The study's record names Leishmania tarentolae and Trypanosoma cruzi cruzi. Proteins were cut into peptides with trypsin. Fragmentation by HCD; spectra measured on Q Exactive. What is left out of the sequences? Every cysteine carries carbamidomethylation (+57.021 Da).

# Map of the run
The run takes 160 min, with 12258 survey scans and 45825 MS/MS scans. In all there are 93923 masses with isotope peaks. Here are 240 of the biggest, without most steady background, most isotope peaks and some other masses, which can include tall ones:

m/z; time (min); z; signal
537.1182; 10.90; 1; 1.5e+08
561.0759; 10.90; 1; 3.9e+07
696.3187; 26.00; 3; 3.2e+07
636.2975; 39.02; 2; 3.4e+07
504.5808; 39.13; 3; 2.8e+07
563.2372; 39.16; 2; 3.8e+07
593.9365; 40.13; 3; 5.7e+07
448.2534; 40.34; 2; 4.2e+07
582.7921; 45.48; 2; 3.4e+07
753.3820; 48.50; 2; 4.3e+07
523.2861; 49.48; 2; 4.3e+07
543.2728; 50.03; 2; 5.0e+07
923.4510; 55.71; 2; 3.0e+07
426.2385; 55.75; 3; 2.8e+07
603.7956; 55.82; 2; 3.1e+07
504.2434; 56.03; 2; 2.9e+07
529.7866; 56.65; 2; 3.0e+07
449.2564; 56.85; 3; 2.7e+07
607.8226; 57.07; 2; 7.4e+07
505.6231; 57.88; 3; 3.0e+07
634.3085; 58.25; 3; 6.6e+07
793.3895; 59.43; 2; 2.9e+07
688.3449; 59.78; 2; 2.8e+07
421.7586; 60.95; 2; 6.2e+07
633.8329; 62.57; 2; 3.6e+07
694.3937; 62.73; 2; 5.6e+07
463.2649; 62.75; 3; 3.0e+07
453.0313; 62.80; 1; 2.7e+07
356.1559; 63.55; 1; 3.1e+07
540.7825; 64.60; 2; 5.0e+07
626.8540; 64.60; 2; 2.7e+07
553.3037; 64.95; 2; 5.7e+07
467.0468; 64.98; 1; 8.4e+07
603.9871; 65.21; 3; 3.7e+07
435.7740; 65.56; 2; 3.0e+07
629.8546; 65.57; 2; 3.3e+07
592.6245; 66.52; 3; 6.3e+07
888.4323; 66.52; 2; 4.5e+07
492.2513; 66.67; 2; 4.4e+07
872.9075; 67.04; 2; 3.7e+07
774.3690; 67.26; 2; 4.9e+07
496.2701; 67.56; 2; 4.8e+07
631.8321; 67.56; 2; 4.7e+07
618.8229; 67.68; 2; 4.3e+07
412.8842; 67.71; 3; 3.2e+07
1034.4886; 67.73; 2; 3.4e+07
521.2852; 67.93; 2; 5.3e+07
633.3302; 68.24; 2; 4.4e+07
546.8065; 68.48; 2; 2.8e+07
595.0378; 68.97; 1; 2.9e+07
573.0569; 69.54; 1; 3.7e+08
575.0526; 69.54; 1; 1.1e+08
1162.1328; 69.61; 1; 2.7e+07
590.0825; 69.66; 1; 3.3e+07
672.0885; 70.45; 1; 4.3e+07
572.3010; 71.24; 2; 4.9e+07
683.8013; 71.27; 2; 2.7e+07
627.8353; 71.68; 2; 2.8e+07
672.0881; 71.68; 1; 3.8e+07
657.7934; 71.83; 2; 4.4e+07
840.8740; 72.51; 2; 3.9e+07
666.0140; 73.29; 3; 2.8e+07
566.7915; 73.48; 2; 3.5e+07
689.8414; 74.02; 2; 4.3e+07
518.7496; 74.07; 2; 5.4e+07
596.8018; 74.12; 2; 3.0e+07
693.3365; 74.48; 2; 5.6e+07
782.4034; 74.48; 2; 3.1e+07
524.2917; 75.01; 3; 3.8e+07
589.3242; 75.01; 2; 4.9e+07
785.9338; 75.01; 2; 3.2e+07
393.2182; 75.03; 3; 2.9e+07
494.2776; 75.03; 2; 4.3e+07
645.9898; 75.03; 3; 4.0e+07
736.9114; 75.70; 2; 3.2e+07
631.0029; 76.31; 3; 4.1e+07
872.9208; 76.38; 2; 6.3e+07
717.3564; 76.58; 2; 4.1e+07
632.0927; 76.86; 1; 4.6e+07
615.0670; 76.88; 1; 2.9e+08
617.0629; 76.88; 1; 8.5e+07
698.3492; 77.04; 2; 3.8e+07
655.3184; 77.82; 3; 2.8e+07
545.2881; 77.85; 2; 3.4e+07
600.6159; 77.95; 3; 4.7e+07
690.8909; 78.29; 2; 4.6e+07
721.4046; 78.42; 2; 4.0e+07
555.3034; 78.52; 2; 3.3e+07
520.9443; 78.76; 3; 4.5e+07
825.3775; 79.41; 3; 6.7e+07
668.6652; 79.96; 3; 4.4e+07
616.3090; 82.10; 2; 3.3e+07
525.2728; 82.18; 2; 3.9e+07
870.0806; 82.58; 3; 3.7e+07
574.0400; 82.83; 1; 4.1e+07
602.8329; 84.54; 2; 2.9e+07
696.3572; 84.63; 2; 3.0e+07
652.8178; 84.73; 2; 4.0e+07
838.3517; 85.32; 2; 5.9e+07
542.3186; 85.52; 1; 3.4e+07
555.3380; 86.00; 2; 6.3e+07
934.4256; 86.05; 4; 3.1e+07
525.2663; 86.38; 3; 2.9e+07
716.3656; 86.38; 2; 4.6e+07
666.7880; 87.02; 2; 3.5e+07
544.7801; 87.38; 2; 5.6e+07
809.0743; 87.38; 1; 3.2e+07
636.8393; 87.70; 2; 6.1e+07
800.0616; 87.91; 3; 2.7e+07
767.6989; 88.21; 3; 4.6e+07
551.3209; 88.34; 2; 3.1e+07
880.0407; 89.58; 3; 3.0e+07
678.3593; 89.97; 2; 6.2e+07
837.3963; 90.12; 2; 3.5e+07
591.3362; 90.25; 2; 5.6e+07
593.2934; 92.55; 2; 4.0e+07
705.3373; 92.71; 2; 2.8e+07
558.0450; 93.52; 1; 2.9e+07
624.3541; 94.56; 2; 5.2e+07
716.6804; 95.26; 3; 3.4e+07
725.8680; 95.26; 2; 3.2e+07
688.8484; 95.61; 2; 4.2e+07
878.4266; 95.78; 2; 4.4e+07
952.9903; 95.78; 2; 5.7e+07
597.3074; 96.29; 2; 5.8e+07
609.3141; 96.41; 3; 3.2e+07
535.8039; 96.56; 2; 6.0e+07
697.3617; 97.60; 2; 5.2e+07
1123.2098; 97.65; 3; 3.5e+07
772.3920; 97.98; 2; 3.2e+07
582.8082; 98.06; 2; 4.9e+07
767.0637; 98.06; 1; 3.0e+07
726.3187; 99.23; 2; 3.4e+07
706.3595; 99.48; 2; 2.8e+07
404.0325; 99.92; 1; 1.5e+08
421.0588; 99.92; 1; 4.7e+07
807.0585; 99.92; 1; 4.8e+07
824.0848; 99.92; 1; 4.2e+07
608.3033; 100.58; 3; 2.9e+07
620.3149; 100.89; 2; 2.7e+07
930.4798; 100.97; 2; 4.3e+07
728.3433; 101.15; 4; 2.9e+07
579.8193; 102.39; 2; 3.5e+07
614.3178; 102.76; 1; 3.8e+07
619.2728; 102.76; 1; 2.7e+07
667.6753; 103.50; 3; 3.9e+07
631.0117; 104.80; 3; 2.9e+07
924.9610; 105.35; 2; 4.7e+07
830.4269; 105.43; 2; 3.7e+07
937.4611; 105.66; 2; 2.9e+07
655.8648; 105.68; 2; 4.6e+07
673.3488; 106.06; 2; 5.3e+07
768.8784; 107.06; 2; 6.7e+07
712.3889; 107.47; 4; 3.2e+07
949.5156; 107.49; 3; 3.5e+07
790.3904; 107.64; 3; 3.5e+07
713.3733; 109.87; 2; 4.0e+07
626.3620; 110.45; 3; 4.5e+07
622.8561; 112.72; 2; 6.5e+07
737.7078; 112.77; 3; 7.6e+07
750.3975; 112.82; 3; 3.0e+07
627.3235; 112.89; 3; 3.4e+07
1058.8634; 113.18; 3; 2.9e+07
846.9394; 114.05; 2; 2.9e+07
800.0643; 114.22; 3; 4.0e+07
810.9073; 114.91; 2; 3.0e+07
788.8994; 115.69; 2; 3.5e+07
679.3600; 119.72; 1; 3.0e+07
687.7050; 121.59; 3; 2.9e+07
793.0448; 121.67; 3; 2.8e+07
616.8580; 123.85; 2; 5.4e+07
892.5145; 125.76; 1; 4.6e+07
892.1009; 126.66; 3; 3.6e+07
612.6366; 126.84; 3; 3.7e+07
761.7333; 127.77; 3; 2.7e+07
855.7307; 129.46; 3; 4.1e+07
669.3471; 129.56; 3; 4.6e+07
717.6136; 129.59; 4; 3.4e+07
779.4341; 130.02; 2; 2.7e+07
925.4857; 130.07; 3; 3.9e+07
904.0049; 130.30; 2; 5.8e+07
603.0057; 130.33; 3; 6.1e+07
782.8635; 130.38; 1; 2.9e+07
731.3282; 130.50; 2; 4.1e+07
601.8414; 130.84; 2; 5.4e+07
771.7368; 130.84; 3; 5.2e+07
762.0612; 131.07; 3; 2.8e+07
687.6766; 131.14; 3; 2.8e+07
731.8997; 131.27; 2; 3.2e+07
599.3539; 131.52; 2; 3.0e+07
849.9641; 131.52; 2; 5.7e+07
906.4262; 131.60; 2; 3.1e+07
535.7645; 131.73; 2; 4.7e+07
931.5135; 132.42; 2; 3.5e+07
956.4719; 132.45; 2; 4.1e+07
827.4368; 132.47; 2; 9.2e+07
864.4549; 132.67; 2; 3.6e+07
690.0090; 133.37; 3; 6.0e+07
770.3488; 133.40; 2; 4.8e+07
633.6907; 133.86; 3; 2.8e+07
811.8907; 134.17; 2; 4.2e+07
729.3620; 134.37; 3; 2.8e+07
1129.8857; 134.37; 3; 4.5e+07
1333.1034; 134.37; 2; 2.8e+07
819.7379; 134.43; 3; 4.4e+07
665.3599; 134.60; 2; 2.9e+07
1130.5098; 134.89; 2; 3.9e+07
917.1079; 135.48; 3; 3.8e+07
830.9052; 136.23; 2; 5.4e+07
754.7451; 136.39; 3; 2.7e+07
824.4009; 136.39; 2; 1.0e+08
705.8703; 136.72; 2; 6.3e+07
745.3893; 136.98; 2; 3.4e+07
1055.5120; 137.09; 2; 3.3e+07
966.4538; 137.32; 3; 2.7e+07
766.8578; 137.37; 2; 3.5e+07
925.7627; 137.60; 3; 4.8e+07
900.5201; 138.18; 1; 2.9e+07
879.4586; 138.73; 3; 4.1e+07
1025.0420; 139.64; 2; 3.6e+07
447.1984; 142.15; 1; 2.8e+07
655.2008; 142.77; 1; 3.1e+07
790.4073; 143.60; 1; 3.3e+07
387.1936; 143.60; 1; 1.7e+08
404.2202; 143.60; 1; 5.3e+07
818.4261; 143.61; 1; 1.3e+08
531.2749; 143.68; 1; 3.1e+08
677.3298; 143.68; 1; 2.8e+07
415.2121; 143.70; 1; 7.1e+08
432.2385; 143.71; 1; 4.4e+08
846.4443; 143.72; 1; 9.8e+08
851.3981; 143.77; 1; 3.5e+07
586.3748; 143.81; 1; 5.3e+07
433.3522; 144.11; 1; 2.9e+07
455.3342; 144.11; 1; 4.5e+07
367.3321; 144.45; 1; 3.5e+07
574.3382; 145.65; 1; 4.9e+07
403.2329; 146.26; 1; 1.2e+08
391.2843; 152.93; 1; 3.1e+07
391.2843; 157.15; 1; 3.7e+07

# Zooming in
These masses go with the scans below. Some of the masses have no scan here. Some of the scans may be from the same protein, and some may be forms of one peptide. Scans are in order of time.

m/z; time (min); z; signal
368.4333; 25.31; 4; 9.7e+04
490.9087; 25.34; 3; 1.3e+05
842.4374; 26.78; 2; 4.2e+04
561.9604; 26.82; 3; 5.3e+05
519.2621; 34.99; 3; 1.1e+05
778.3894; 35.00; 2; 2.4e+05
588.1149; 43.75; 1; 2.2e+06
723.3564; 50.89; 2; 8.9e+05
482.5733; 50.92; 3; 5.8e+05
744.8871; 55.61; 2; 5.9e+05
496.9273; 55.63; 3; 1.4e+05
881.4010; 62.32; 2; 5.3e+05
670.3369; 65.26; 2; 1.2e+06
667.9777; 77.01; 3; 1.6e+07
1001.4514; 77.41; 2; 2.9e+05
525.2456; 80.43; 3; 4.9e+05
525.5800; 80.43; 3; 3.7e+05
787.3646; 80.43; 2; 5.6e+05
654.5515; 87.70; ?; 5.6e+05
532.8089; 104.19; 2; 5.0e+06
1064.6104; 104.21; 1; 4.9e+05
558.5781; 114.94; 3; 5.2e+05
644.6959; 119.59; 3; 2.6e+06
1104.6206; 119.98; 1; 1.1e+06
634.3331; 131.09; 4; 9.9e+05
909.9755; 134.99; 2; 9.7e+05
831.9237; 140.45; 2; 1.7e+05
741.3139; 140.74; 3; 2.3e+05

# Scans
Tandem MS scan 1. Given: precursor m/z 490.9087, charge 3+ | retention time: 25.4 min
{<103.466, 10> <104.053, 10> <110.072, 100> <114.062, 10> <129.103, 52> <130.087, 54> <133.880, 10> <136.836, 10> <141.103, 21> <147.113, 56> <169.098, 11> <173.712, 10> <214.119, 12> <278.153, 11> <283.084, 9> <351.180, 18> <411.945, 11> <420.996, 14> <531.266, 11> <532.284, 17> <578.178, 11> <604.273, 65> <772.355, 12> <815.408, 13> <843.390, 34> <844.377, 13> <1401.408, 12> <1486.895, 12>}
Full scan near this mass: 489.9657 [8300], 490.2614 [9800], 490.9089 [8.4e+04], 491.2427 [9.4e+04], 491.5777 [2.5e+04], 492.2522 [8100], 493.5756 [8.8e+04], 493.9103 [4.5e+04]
Best match: SGSTRDPAAHAAAMK (90%)
From: Uncharacterized protein (LtaPh_2813600, A0A640KLB6)
Annotated peaks:
147.113: y_1
278.153: y_2
604.273: b_6
772.355: b_8
843.390: b_9
129.103: y_1-H2O
130.087: y_1-NH3
141.103: internal PA-CO
169.098: internal PA
214.119: internal AAA
351.180: internal AAHA
104.053: M immonium
110.072: H immonium

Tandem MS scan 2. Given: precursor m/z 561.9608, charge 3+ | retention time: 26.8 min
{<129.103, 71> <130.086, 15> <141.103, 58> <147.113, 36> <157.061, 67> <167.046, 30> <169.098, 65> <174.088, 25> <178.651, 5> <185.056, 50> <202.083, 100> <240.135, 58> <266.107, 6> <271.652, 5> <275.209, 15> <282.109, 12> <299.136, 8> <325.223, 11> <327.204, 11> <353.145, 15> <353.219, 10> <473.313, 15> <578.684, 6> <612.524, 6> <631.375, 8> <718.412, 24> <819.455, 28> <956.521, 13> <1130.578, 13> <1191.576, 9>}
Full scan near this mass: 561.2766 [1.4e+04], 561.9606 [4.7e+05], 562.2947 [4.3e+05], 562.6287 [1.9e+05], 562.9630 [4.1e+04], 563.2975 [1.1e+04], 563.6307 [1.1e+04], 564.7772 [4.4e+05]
Best match: SNPAALSSHTSASPTKK (99%)
From: Uncharacterized protein (LtaPh_2813600, A0A640KLB6)
Annotated peaks:
147.113: y_1
275.209: y_2
473.313: y_4
631.375: y_6
718.412: y_7
819.455: y_8
956.521: y_9
1130.578: y_11
202.083: b_2
299.136: b_3
129.103: y_1-H2O
130.086: y_1-NH3
185.056: b_2-NH3
282.109: b_3-NH3
353.145: b_4-NH3
174.088: a_2
141.103: internal PA-CO
169.098: internal PA
240.135: internal PAA
327.204: internal PTK
353.219: internal PAAL

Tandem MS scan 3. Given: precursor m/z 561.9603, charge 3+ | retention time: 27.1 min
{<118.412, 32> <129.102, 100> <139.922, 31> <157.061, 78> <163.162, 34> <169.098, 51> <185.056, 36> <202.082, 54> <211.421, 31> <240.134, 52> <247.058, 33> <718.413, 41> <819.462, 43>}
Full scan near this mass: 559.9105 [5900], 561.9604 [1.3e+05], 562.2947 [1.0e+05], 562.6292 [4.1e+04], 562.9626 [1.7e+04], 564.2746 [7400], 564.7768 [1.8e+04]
The same precursor as scan 2 and at about the same time. The peaks in common include scan 2's b_2, y_7 and y_8.
Best match: SNPAALSSHTSASPTKK (60%) or something else (40%)
From: Uncharacterized protein (LtaPh_2813600, A0A640KLB6), if the peptide is right
Annotated peaks:
718.413: y_7
819.462: y_8
202.082: b_2
129.102: y_1-H2O
185.056: b_2-NH3
240.134: internal PAA

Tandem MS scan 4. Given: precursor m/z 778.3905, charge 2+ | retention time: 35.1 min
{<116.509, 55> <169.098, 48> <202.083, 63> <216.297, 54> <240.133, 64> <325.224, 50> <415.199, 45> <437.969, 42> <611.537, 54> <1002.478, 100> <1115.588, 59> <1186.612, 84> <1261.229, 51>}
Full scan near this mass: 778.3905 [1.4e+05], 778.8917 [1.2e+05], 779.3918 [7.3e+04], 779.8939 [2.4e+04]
Best match: SNPAALSSHTSASPTK (90%)
From: Uncharacterized protein (LtaPh_2813600, A0A640KLB6)
Annotated peaks:
1002.478: y_10
1115.588: y_11
1186.612: y_12
202.083: b_2
240.133: internal PAA

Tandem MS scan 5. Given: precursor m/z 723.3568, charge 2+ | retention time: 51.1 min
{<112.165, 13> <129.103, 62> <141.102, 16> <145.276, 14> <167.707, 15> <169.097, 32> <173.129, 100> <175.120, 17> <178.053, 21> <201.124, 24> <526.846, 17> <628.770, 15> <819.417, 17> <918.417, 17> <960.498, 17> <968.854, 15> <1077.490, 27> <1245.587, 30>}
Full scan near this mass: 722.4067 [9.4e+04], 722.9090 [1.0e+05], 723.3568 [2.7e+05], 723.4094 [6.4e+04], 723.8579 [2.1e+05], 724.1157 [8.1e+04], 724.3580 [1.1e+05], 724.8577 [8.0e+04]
Best match: SLPAEEKNCLER (90%)
From: Uncharacterized protein (LtaPh_3645900, A0A640KVH9)
Annotated peaks:
175.120: y_1
819.417: y_6
1077.490: y_8
1245.587: y_10
201.124: b_2
173.129: a_2
141.102: internal PA-CO
169.097: internal PA

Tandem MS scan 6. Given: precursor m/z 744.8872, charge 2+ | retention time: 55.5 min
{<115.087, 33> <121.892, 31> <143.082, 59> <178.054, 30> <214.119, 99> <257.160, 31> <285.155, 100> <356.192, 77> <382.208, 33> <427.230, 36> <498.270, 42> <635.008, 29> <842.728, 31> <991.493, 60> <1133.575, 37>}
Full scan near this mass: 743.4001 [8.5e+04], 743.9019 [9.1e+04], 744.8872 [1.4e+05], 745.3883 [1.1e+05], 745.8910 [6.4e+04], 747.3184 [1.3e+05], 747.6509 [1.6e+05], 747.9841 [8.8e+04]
Best match: AAAAAAAGGTAATASDLK (90%)
From: Uncharacterized protein (LtaPh_3645900, A0A640KVH9)
Annotated peaks:
991.493: y_11
1133.575: y_13
143.082: b_2
214.119: b_3
285.155: b_4
356.192: b_5
427.230: b_6
498.270: b_7
115.087: a_2
257.160: a_4

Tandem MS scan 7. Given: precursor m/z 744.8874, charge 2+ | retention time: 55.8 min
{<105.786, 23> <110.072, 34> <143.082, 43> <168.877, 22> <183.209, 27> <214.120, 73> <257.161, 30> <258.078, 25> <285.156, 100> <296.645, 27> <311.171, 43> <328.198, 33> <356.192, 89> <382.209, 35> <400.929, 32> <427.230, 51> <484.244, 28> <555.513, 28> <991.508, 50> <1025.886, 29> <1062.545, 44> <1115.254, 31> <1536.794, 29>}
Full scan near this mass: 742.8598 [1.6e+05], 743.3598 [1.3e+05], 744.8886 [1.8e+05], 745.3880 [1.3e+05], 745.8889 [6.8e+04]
The same precursor as scan 6 and at about the same time. The peaks in common include that scan's b_2, b_3, b_4, b_5, b_6 and y_11.
Best match: AAAAAAAGGTAATASDLK (90%)
From: Uncharacterized protein (LtaPh_3645900, A0A640KVH9)
Annotated peaks:
991.508: y_11
1062.545: y_12
143.082: b_2
214.120: b_3
285.156: b_4
356.192: b_5
427.230: b_6
257.161: a_4
328.198: a_5

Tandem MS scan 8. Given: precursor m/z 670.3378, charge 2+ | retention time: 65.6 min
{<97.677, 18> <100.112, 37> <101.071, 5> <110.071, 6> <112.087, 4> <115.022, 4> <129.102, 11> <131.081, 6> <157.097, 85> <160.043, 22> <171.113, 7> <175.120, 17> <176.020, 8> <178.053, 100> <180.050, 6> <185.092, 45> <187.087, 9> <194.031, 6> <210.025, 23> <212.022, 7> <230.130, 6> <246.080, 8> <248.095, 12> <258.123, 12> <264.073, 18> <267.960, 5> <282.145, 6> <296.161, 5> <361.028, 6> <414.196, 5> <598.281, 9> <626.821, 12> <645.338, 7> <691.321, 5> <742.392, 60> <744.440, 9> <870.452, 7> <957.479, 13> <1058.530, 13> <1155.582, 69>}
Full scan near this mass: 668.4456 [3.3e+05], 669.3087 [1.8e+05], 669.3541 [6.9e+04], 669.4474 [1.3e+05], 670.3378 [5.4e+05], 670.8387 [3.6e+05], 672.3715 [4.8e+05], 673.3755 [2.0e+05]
Best match: SPPTSQPPMLER (99%)
From: Uncharacterized protein (LtaPh_2813600, A0A640KLB6)
Annotated peaks:
175.120: y_1
645.338: y_5
742.392: y_6
870.452: y_7
957.479: y_8
1058.530: y_9
1155.582: y_10
626.821: y_11^2
185.092: b_2
282.145: b_3
598.281: b_6
157.097: a_2
296.161: internal PPT
414.196: internal PTSQ
101.071: Q immonium
112.087: R-NH3 immonium

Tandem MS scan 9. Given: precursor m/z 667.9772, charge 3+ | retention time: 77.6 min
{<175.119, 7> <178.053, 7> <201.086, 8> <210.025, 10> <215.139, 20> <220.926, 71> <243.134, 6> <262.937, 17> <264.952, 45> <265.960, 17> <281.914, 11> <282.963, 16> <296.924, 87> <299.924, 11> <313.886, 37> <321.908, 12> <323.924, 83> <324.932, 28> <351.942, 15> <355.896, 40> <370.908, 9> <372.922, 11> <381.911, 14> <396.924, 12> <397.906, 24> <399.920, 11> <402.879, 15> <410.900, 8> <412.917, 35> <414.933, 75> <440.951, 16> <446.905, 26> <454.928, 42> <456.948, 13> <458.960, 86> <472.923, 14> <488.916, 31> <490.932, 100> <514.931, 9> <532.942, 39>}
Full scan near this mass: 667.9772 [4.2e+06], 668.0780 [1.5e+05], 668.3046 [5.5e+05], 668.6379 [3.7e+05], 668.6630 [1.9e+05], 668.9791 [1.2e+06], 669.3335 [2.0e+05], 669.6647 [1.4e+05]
Best match: no reliable match

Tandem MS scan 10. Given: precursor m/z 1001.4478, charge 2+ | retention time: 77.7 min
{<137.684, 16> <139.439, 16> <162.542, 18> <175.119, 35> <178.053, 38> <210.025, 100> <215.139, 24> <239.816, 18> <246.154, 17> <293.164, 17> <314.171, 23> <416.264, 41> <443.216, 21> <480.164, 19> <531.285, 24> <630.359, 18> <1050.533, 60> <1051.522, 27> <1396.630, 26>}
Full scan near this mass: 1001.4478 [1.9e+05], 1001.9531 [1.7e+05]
Best match: ELAEYCGEGPEHVDAVAR (99%)
From: Uncharacterized protein (LtaPh_3645900, A0A640KVH9)
Annotated peaks:
175.119: y_1
246.154: y_2
416.264: y_4
531.285: y_5
630.359: y_6
1050.533: y_10
1396.630: y_13
314.171: b_3
443.216: b_4
215.139: a_2

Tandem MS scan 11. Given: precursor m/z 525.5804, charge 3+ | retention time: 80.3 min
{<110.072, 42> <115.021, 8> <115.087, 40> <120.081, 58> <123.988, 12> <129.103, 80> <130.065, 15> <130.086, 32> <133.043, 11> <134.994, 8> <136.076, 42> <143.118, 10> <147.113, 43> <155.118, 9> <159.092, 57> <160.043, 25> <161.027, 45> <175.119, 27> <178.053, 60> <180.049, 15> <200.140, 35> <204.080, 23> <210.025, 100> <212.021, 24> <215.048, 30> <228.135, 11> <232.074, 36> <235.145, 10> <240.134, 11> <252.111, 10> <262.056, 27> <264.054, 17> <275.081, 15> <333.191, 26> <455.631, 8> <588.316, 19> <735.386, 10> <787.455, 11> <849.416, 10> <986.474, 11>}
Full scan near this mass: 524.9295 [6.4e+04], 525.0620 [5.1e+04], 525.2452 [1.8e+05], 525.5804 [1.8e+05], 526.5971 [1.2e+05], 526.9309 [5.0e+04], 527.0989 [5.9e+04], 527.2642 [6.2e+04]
Best match: ACNIEHNFGPTWK selected as M+1 (99%)
From: Uncharacterized protein (LtaPh_3645900, A0A640KVH9)
Annotated peaks:
147.113: y_1
333.191: y_2
588.316: y_5
735.386: y_6
849.416: y_7
986.474: y_8
232.074: b_2
129.103: y_1-H2O
130.086: y_1-NH3
204.080: a_2
110.072: H immonium
120.081: F immonium
133.043: C(cam) immonium
159.092: W immonium

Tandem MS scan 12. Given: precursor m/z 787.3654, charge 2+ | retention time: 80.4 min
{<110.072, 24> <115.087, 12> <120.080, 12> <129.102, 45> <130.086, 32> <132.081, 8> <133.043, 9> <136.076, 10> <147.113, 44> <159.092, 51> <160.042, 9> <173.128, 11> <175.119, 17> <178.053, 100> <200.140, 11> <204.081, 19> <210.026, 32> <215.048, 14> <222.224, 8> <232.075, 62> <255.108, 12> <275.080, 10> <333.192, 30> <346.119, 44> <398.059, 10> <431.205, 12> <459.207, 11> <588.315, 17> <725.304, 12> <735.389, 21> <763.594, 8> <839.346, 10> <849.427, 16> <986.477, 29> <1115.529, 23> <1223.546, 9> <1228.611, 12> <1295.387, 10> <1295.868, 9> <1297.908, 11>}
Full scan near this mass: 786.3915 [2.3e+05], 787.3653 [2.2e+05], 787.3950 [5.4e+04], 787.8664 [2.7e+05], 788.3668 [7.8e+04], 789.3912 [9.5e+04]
Best match: ACNIEHNFGPTWK (99%)
From: Uncharacterized protein (LtaPh_3645900, A0A640KVH9)
Annotated peaks:
147.113: y_1
333.192: y_2
588.315: y_5
735.389: y_6
849.427: y_7
986.477: y_8
1115.529: y_9
1228.611: y_10
232.075: b_2
346.119: b_3
459.207: b_4
725.304: b_6
839.346: b_7
129.102: y_1-H2O
130.086: y_1-NH3
204.081: a_2
431.205: a_4
275.080: internal CN
110.072: H immonium
120.080: F immonium
133.043: C(cam) immonium
159.092: W immonium

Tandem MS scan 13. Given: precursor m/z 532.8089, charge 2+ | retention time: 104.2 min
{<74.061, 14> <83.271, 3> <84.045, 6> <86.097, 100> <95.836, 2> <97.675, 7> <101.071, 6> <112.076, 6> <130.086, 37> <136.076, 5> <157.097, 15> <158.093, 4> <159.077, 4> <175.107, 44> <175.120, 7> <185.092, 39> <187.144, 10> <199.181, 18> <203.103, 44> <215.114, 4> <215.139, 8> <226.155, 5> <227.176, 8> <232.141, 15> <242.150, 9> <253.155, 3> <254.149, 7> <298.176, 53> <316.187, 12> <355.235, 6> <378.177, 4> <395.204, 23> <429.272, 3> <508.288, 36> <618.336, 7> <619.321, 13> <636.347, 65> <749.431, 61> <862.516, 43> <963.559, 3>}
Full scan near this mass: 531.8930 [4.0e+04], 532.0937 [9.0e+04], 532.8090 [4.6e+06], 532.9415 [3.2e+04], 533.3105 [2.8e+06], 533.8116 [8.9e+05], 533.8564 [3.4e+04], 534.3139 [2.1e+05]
Best match: TTLIRSM[Oxidation]VK (95%)
From: Bms1-type G domain-containing protein (LtaPh_2819300, A0A640KLI0)
Annotated peaks:
636.347: y_5
749.431: y_6
862.516: y_7
963.559: y_8
203.103: b_2
316.187: b_3
429.272: b_4
130.086: y_1-NH3
618.336: y_5-H2O
619.321: y_5-NH3
185.092: b_2-H2O
298.176: b_3-H2O
74.061: a_1
175.107: a_2
187.144: internal TL-CO
199.181: internal LI-CO
215.139: internal TL
227.176: internal LI
86.097: L/I immonium

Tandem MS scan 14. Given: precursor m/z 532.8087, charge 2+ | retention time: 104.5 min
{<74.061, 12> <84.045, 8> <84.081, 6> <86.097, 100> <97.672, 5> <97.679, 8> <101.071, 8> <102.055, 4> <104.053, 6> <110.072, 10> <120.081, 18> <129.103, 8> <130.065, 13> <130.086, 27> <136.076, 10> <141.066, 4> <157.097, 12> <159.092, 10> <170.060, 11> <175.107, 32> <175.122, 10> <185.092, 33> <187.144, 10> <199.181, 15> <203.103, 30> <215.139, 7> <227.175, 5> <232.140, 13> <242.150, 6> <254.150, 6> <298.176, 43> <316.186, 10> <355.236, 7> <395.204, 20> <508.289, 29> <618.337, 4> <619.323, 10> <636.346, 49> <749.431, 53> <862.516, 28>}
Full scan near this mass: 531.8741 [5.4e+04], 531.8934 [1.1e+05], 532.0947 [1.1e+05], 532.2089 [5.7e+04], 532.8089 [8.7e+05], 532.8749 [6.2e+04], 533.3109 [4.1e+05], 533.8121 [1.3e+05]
The same precursor as scan 13 and at about the same time. Recurring here: that scan's b_2, b_3, y_5, y_6 and y_7.
Best match: TTLIRSM[Oxidation]VK (90%)
From: Bms1-type G domain-containing protein (LtaPh_2819300, A0A640KLI0)
Annotated peaks:
636.346: y_5
749.431: y_6
862.516: y_7
203.103: b_2
316.186: b_3
129.103: y_1-H2O
130.086: y_1-NH3
618.337: y_5-H2O
619.323: y_5-NH3
185.092: b_2-H2O
298.176: b_3-H2O
74.061: a_1
175.107: a_2
187.144: internal TL-CO
199.181: internal LI-CO
215.139: internal TL
227.175: internal LI
84.081: K-NH3 immonium
86.097: L/I immonium
104.053: M immonium

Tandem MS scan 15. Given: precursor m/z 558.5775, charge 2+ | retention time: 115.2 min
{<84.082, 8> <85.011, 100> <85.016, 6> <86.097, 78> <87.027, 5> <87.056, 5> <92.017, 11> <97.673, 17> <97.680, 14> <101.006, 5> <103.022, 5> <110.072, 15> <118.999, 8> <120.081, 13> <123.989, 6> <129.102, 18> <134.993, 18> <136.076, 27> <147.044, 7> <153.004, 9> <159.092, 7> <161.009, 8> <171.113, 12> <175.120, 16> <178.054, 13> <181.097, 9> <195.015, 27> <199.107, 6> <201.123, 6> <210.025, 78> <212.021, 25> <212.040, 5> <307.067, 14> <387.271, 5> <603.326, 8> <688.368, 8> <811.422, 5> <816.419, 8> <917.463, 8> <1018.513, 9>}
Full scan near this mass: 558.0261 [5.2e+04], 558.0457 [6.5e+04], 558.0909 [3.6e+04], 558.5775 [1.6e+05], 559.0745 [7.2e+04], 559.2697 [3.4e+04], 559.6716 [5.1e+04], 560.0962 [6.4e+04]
Best match: no confident match

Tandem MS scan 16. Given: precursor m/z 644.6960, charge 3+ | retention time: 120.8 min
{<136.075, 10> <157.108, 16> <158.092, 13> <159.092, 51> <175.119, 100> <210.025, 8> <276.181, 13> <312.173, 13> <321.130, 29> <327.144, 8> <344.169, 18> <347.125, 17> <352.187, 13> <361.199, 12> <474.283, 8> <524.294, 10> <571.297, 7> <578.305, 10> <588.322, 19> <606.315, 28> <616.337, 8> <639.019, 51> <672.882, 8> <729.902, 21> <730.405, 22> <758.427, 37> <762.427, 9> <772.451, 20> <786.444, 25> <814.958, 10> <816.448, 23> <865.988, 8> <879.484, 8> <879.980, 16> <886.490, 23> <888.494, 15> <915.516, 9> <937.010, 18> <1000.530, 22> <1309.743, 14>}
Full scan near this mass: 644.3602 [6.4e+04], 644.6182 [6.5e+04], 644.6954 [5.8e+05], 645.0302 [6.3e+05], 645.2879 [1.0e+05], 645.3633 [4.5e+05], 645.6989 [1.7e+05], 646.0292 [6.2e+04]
Best match: none found

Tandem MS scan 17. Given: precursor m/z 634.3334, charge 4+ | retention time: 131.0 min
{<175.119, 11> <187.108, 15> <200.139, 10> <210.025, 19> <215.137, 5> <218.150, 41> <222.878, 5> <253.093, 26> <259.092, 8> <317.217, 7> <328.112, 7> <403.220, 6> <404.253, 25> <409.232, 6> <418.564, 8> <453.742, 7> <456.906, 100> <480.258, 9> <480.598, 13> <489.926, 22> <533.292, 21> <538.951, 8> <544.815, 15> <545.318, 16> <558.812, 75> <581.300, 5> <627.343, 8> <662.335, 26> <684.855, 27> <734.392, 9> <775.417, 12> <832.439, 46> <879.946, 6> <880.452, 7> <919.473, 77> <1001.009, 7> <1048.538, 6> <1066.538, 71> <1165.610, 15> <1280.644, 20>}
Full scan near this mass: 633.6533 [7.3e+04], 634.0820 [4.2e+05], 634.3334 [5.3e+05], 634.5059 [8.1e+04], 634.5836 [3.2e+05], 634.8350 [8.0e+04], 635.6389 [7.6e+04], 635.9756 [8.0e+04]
Best match: not identified

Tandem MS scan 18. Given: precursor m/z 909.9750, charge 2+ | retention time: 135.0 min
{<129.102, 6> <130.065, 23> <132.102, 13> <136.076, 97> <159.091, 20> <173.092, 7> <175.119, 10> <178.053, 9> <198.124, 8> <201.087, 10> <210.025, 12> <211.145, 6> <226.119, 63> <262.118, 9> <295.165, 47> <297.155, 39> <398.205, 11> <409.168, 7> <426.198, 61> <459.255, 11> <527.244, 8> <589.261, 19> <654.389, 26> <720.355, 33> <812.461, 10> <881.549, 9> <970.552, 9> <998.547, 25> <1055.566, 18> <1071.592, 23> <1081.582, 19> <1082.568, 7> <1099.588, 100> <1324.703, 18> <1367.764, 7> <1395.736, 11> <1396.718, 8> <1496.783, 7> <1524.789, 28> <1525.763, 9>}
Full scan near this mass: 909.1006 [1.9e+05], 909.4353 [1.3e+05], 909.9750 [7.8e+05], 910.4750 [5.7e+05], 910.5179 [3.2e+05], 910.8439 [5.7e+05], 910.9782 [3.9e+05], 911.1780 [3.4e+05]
Best match: RVGLLDGTWTPQAEYL (99%)
From: Uncharacterized protein (LtaPh_2813600, A0A640KLB6)
Annotated peaks:
132.102: y_1
295.165: y_2
720.355: y_6
654.389: b_6
812.461: b_8
998.547: b_9
1099.588: b_10
1324.703: b_12
1395.736: b_13
1524.789: b_14
1081.582: b_10-H2O
1082.568: b_10-NH3
970.552: a_9
1071.592: a_10
1496.783: a_14
173.092: internal AE-CO
198.124: internal PQ-CO
201.087: internal AE
226.119: internal PQ
297.155: internal PQA
398.205: internal TPQA
426.198: internal PQAE
589.261: internal PQAEY
136.076: Y immonium
159.091: W immonium

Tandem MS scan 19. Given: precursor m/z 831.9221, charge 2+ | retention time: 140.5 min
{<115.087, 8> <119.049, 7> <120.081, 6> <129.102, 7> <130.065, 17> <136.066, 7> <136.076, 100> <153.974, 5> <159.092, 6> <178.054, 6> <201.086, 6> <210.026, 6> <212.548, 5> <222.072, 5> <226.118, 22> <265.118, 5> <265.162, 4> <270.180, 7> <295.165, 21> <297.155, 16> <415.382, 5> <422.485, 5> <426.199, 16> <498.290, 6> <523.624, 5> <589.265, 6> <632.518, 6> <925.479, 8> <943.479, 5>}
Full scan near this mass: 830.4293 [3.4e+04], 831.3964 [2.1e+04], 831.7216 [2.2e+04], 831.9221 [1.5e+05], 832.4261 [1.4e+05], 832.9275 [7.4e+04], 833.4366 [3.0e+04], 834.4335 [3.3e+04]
Against scan 18, this peptide measures about 156.11 Da lighter. The peaks in common include that scan's y_2. Shifted by that mass: that scan's b_6 to 498.290 (b_5 here), b_10 to 943.479 (b_9 here).
Best match: VGLLDGTWTPQAEYL (90%)
From: Uncharacterized protein (LtaPh_2813600, A0A640KLB6)
Annotated peaks:
295.165: y_2
270.180: b_3
498.290: b_5
943.479: b_9
925.479: b_9-H2O
129.102: a_2
201.086: internal AE
226.118: internal PQ
297.155: internal PQA
426.199: internal PQAE
589.265: internal PQAEY
136.076: Y immonium
159.092: W immonium

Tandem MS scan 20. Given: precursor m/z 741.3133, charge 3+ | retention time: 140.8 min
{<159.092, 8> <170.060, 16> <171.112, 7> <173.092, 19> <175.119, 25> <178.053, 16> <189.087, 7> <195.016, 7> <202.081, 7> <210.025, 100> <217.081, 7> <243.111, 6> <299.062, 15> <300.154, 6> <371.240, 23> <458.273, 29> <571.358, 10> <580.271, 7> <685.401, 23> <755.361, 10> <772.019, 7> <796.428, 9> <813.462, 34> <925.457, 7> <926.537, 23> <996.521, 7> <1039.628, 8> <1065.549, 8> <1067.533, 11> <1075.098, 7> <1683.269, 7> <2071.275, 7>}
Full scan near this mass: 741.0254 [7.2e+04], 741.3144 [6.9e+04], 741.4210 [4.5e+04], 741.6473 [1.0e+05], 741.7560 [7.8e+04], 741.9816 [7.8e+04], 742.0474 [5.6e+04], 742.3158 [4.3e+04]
Best match: unknown

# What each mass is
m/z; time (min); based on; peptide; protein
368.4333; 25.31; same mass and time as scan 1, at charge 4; SGSTRDPAAHAAAMK; Uncharacterized protein (A0A640KLB6)
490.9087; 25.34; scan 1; SGSTRDPAAHAAAMK; Uncharacterized protein (A0A640KLB6)
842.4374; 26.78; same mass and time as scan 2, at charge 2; SNPAALSSHTSASPTKK; Uncharacterized protein (A0A640KLB6)
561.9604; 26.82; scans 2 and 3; SNPAALSSHTSASPTKK; Uncharacterized protein (A0A640KLB6)
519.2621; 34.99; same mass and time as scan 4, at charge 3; SNPAALSSHTSASPTK; Uncharacterized protein (A0A640KLB6)
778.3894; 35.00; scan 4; SNPAALSSHTSASPTK; Uncharacterized protein (A0A640KLB6)
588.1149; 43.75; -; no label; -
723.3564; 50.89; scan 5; SLPAEEKNCLER; Uncharacterized protein (A0A640KVH9)
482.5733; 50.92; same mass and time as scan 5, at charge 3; SLPAEEKNCLER; Uncharacterized protein (A0A640KVH9)
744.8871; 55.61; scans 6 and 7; AAAAAAAGGTAATASDLK; Uncharacterized protein (A0A640KVH9)
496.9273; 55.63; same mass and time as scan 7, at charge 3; AAAAAAAGGTAATASDLK; Uncharacterized protein (A0A640KVH9)
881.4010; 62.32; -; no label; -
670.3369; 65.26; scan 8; SPPTSQPPMLER; Uncharacterized protein (A0A640KLB6)
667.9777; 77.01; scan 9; no label; -
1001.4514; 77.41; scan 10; ELAEYCGEGPEHVDAVAR; Uncharacterized protein (A0A640KVH9)
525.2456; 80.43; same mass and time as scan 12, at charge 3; ACNIEHNFGPTWK; Uncharacterized protein (A0A640KVH9)
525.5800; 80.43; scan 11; ACNIEHNFGPTWK selected as M+1; Uncharacterized protein (A0A640KVH9)
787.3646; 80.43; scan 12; ACNIEHNFGPTWK; Uncharacterized protein (A0A640KVH9)
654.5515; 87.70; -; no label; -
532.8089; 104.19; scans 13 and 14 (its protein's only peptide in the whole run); TTLIRSM[Oxidation]VK; Bms1-type G domain-containing protein (A0A640KLI0) (rests on one peptide)
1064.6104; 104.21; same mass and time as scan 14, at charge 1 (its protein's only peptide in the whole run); TTLIRSM[Oxidation]VK; Bms1-type G domain-containing protein (A0A640KLI0) (rests on one peptide)
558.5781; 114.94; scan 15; no label; -
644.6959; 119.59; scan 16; no label; -
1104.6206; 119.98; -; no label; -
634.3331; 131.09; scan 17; no label; -
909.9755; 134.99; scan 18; RVGLLDGTWTPQAEYL; Uncharacterized protein (A0A640KLB6)
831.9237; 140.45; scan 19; VGLLDGTWTPQAEYL; Uncharacterized protein (A0A640KLB6)
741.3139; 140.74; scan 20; no label; -

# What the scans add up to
- Scans 1, 2, 4, 8, 18 and 19: 6 peptides of Uncharacterized protein (LtaPh_2813600, A0A640KLB6). These scans cover residues 234-245, 270-286, 303-317 and 424-439 of its 439 residues. Scan 3 may belong here too.
- Scans 5, 6, 7, 10, 11 and 12: 4 peptides of Uncharacterized protein (LtaPh_3645900, A0A640KVH9). These scans cover residues 10-27, 49-61, 70-81 and 95-112 of its 160 residues.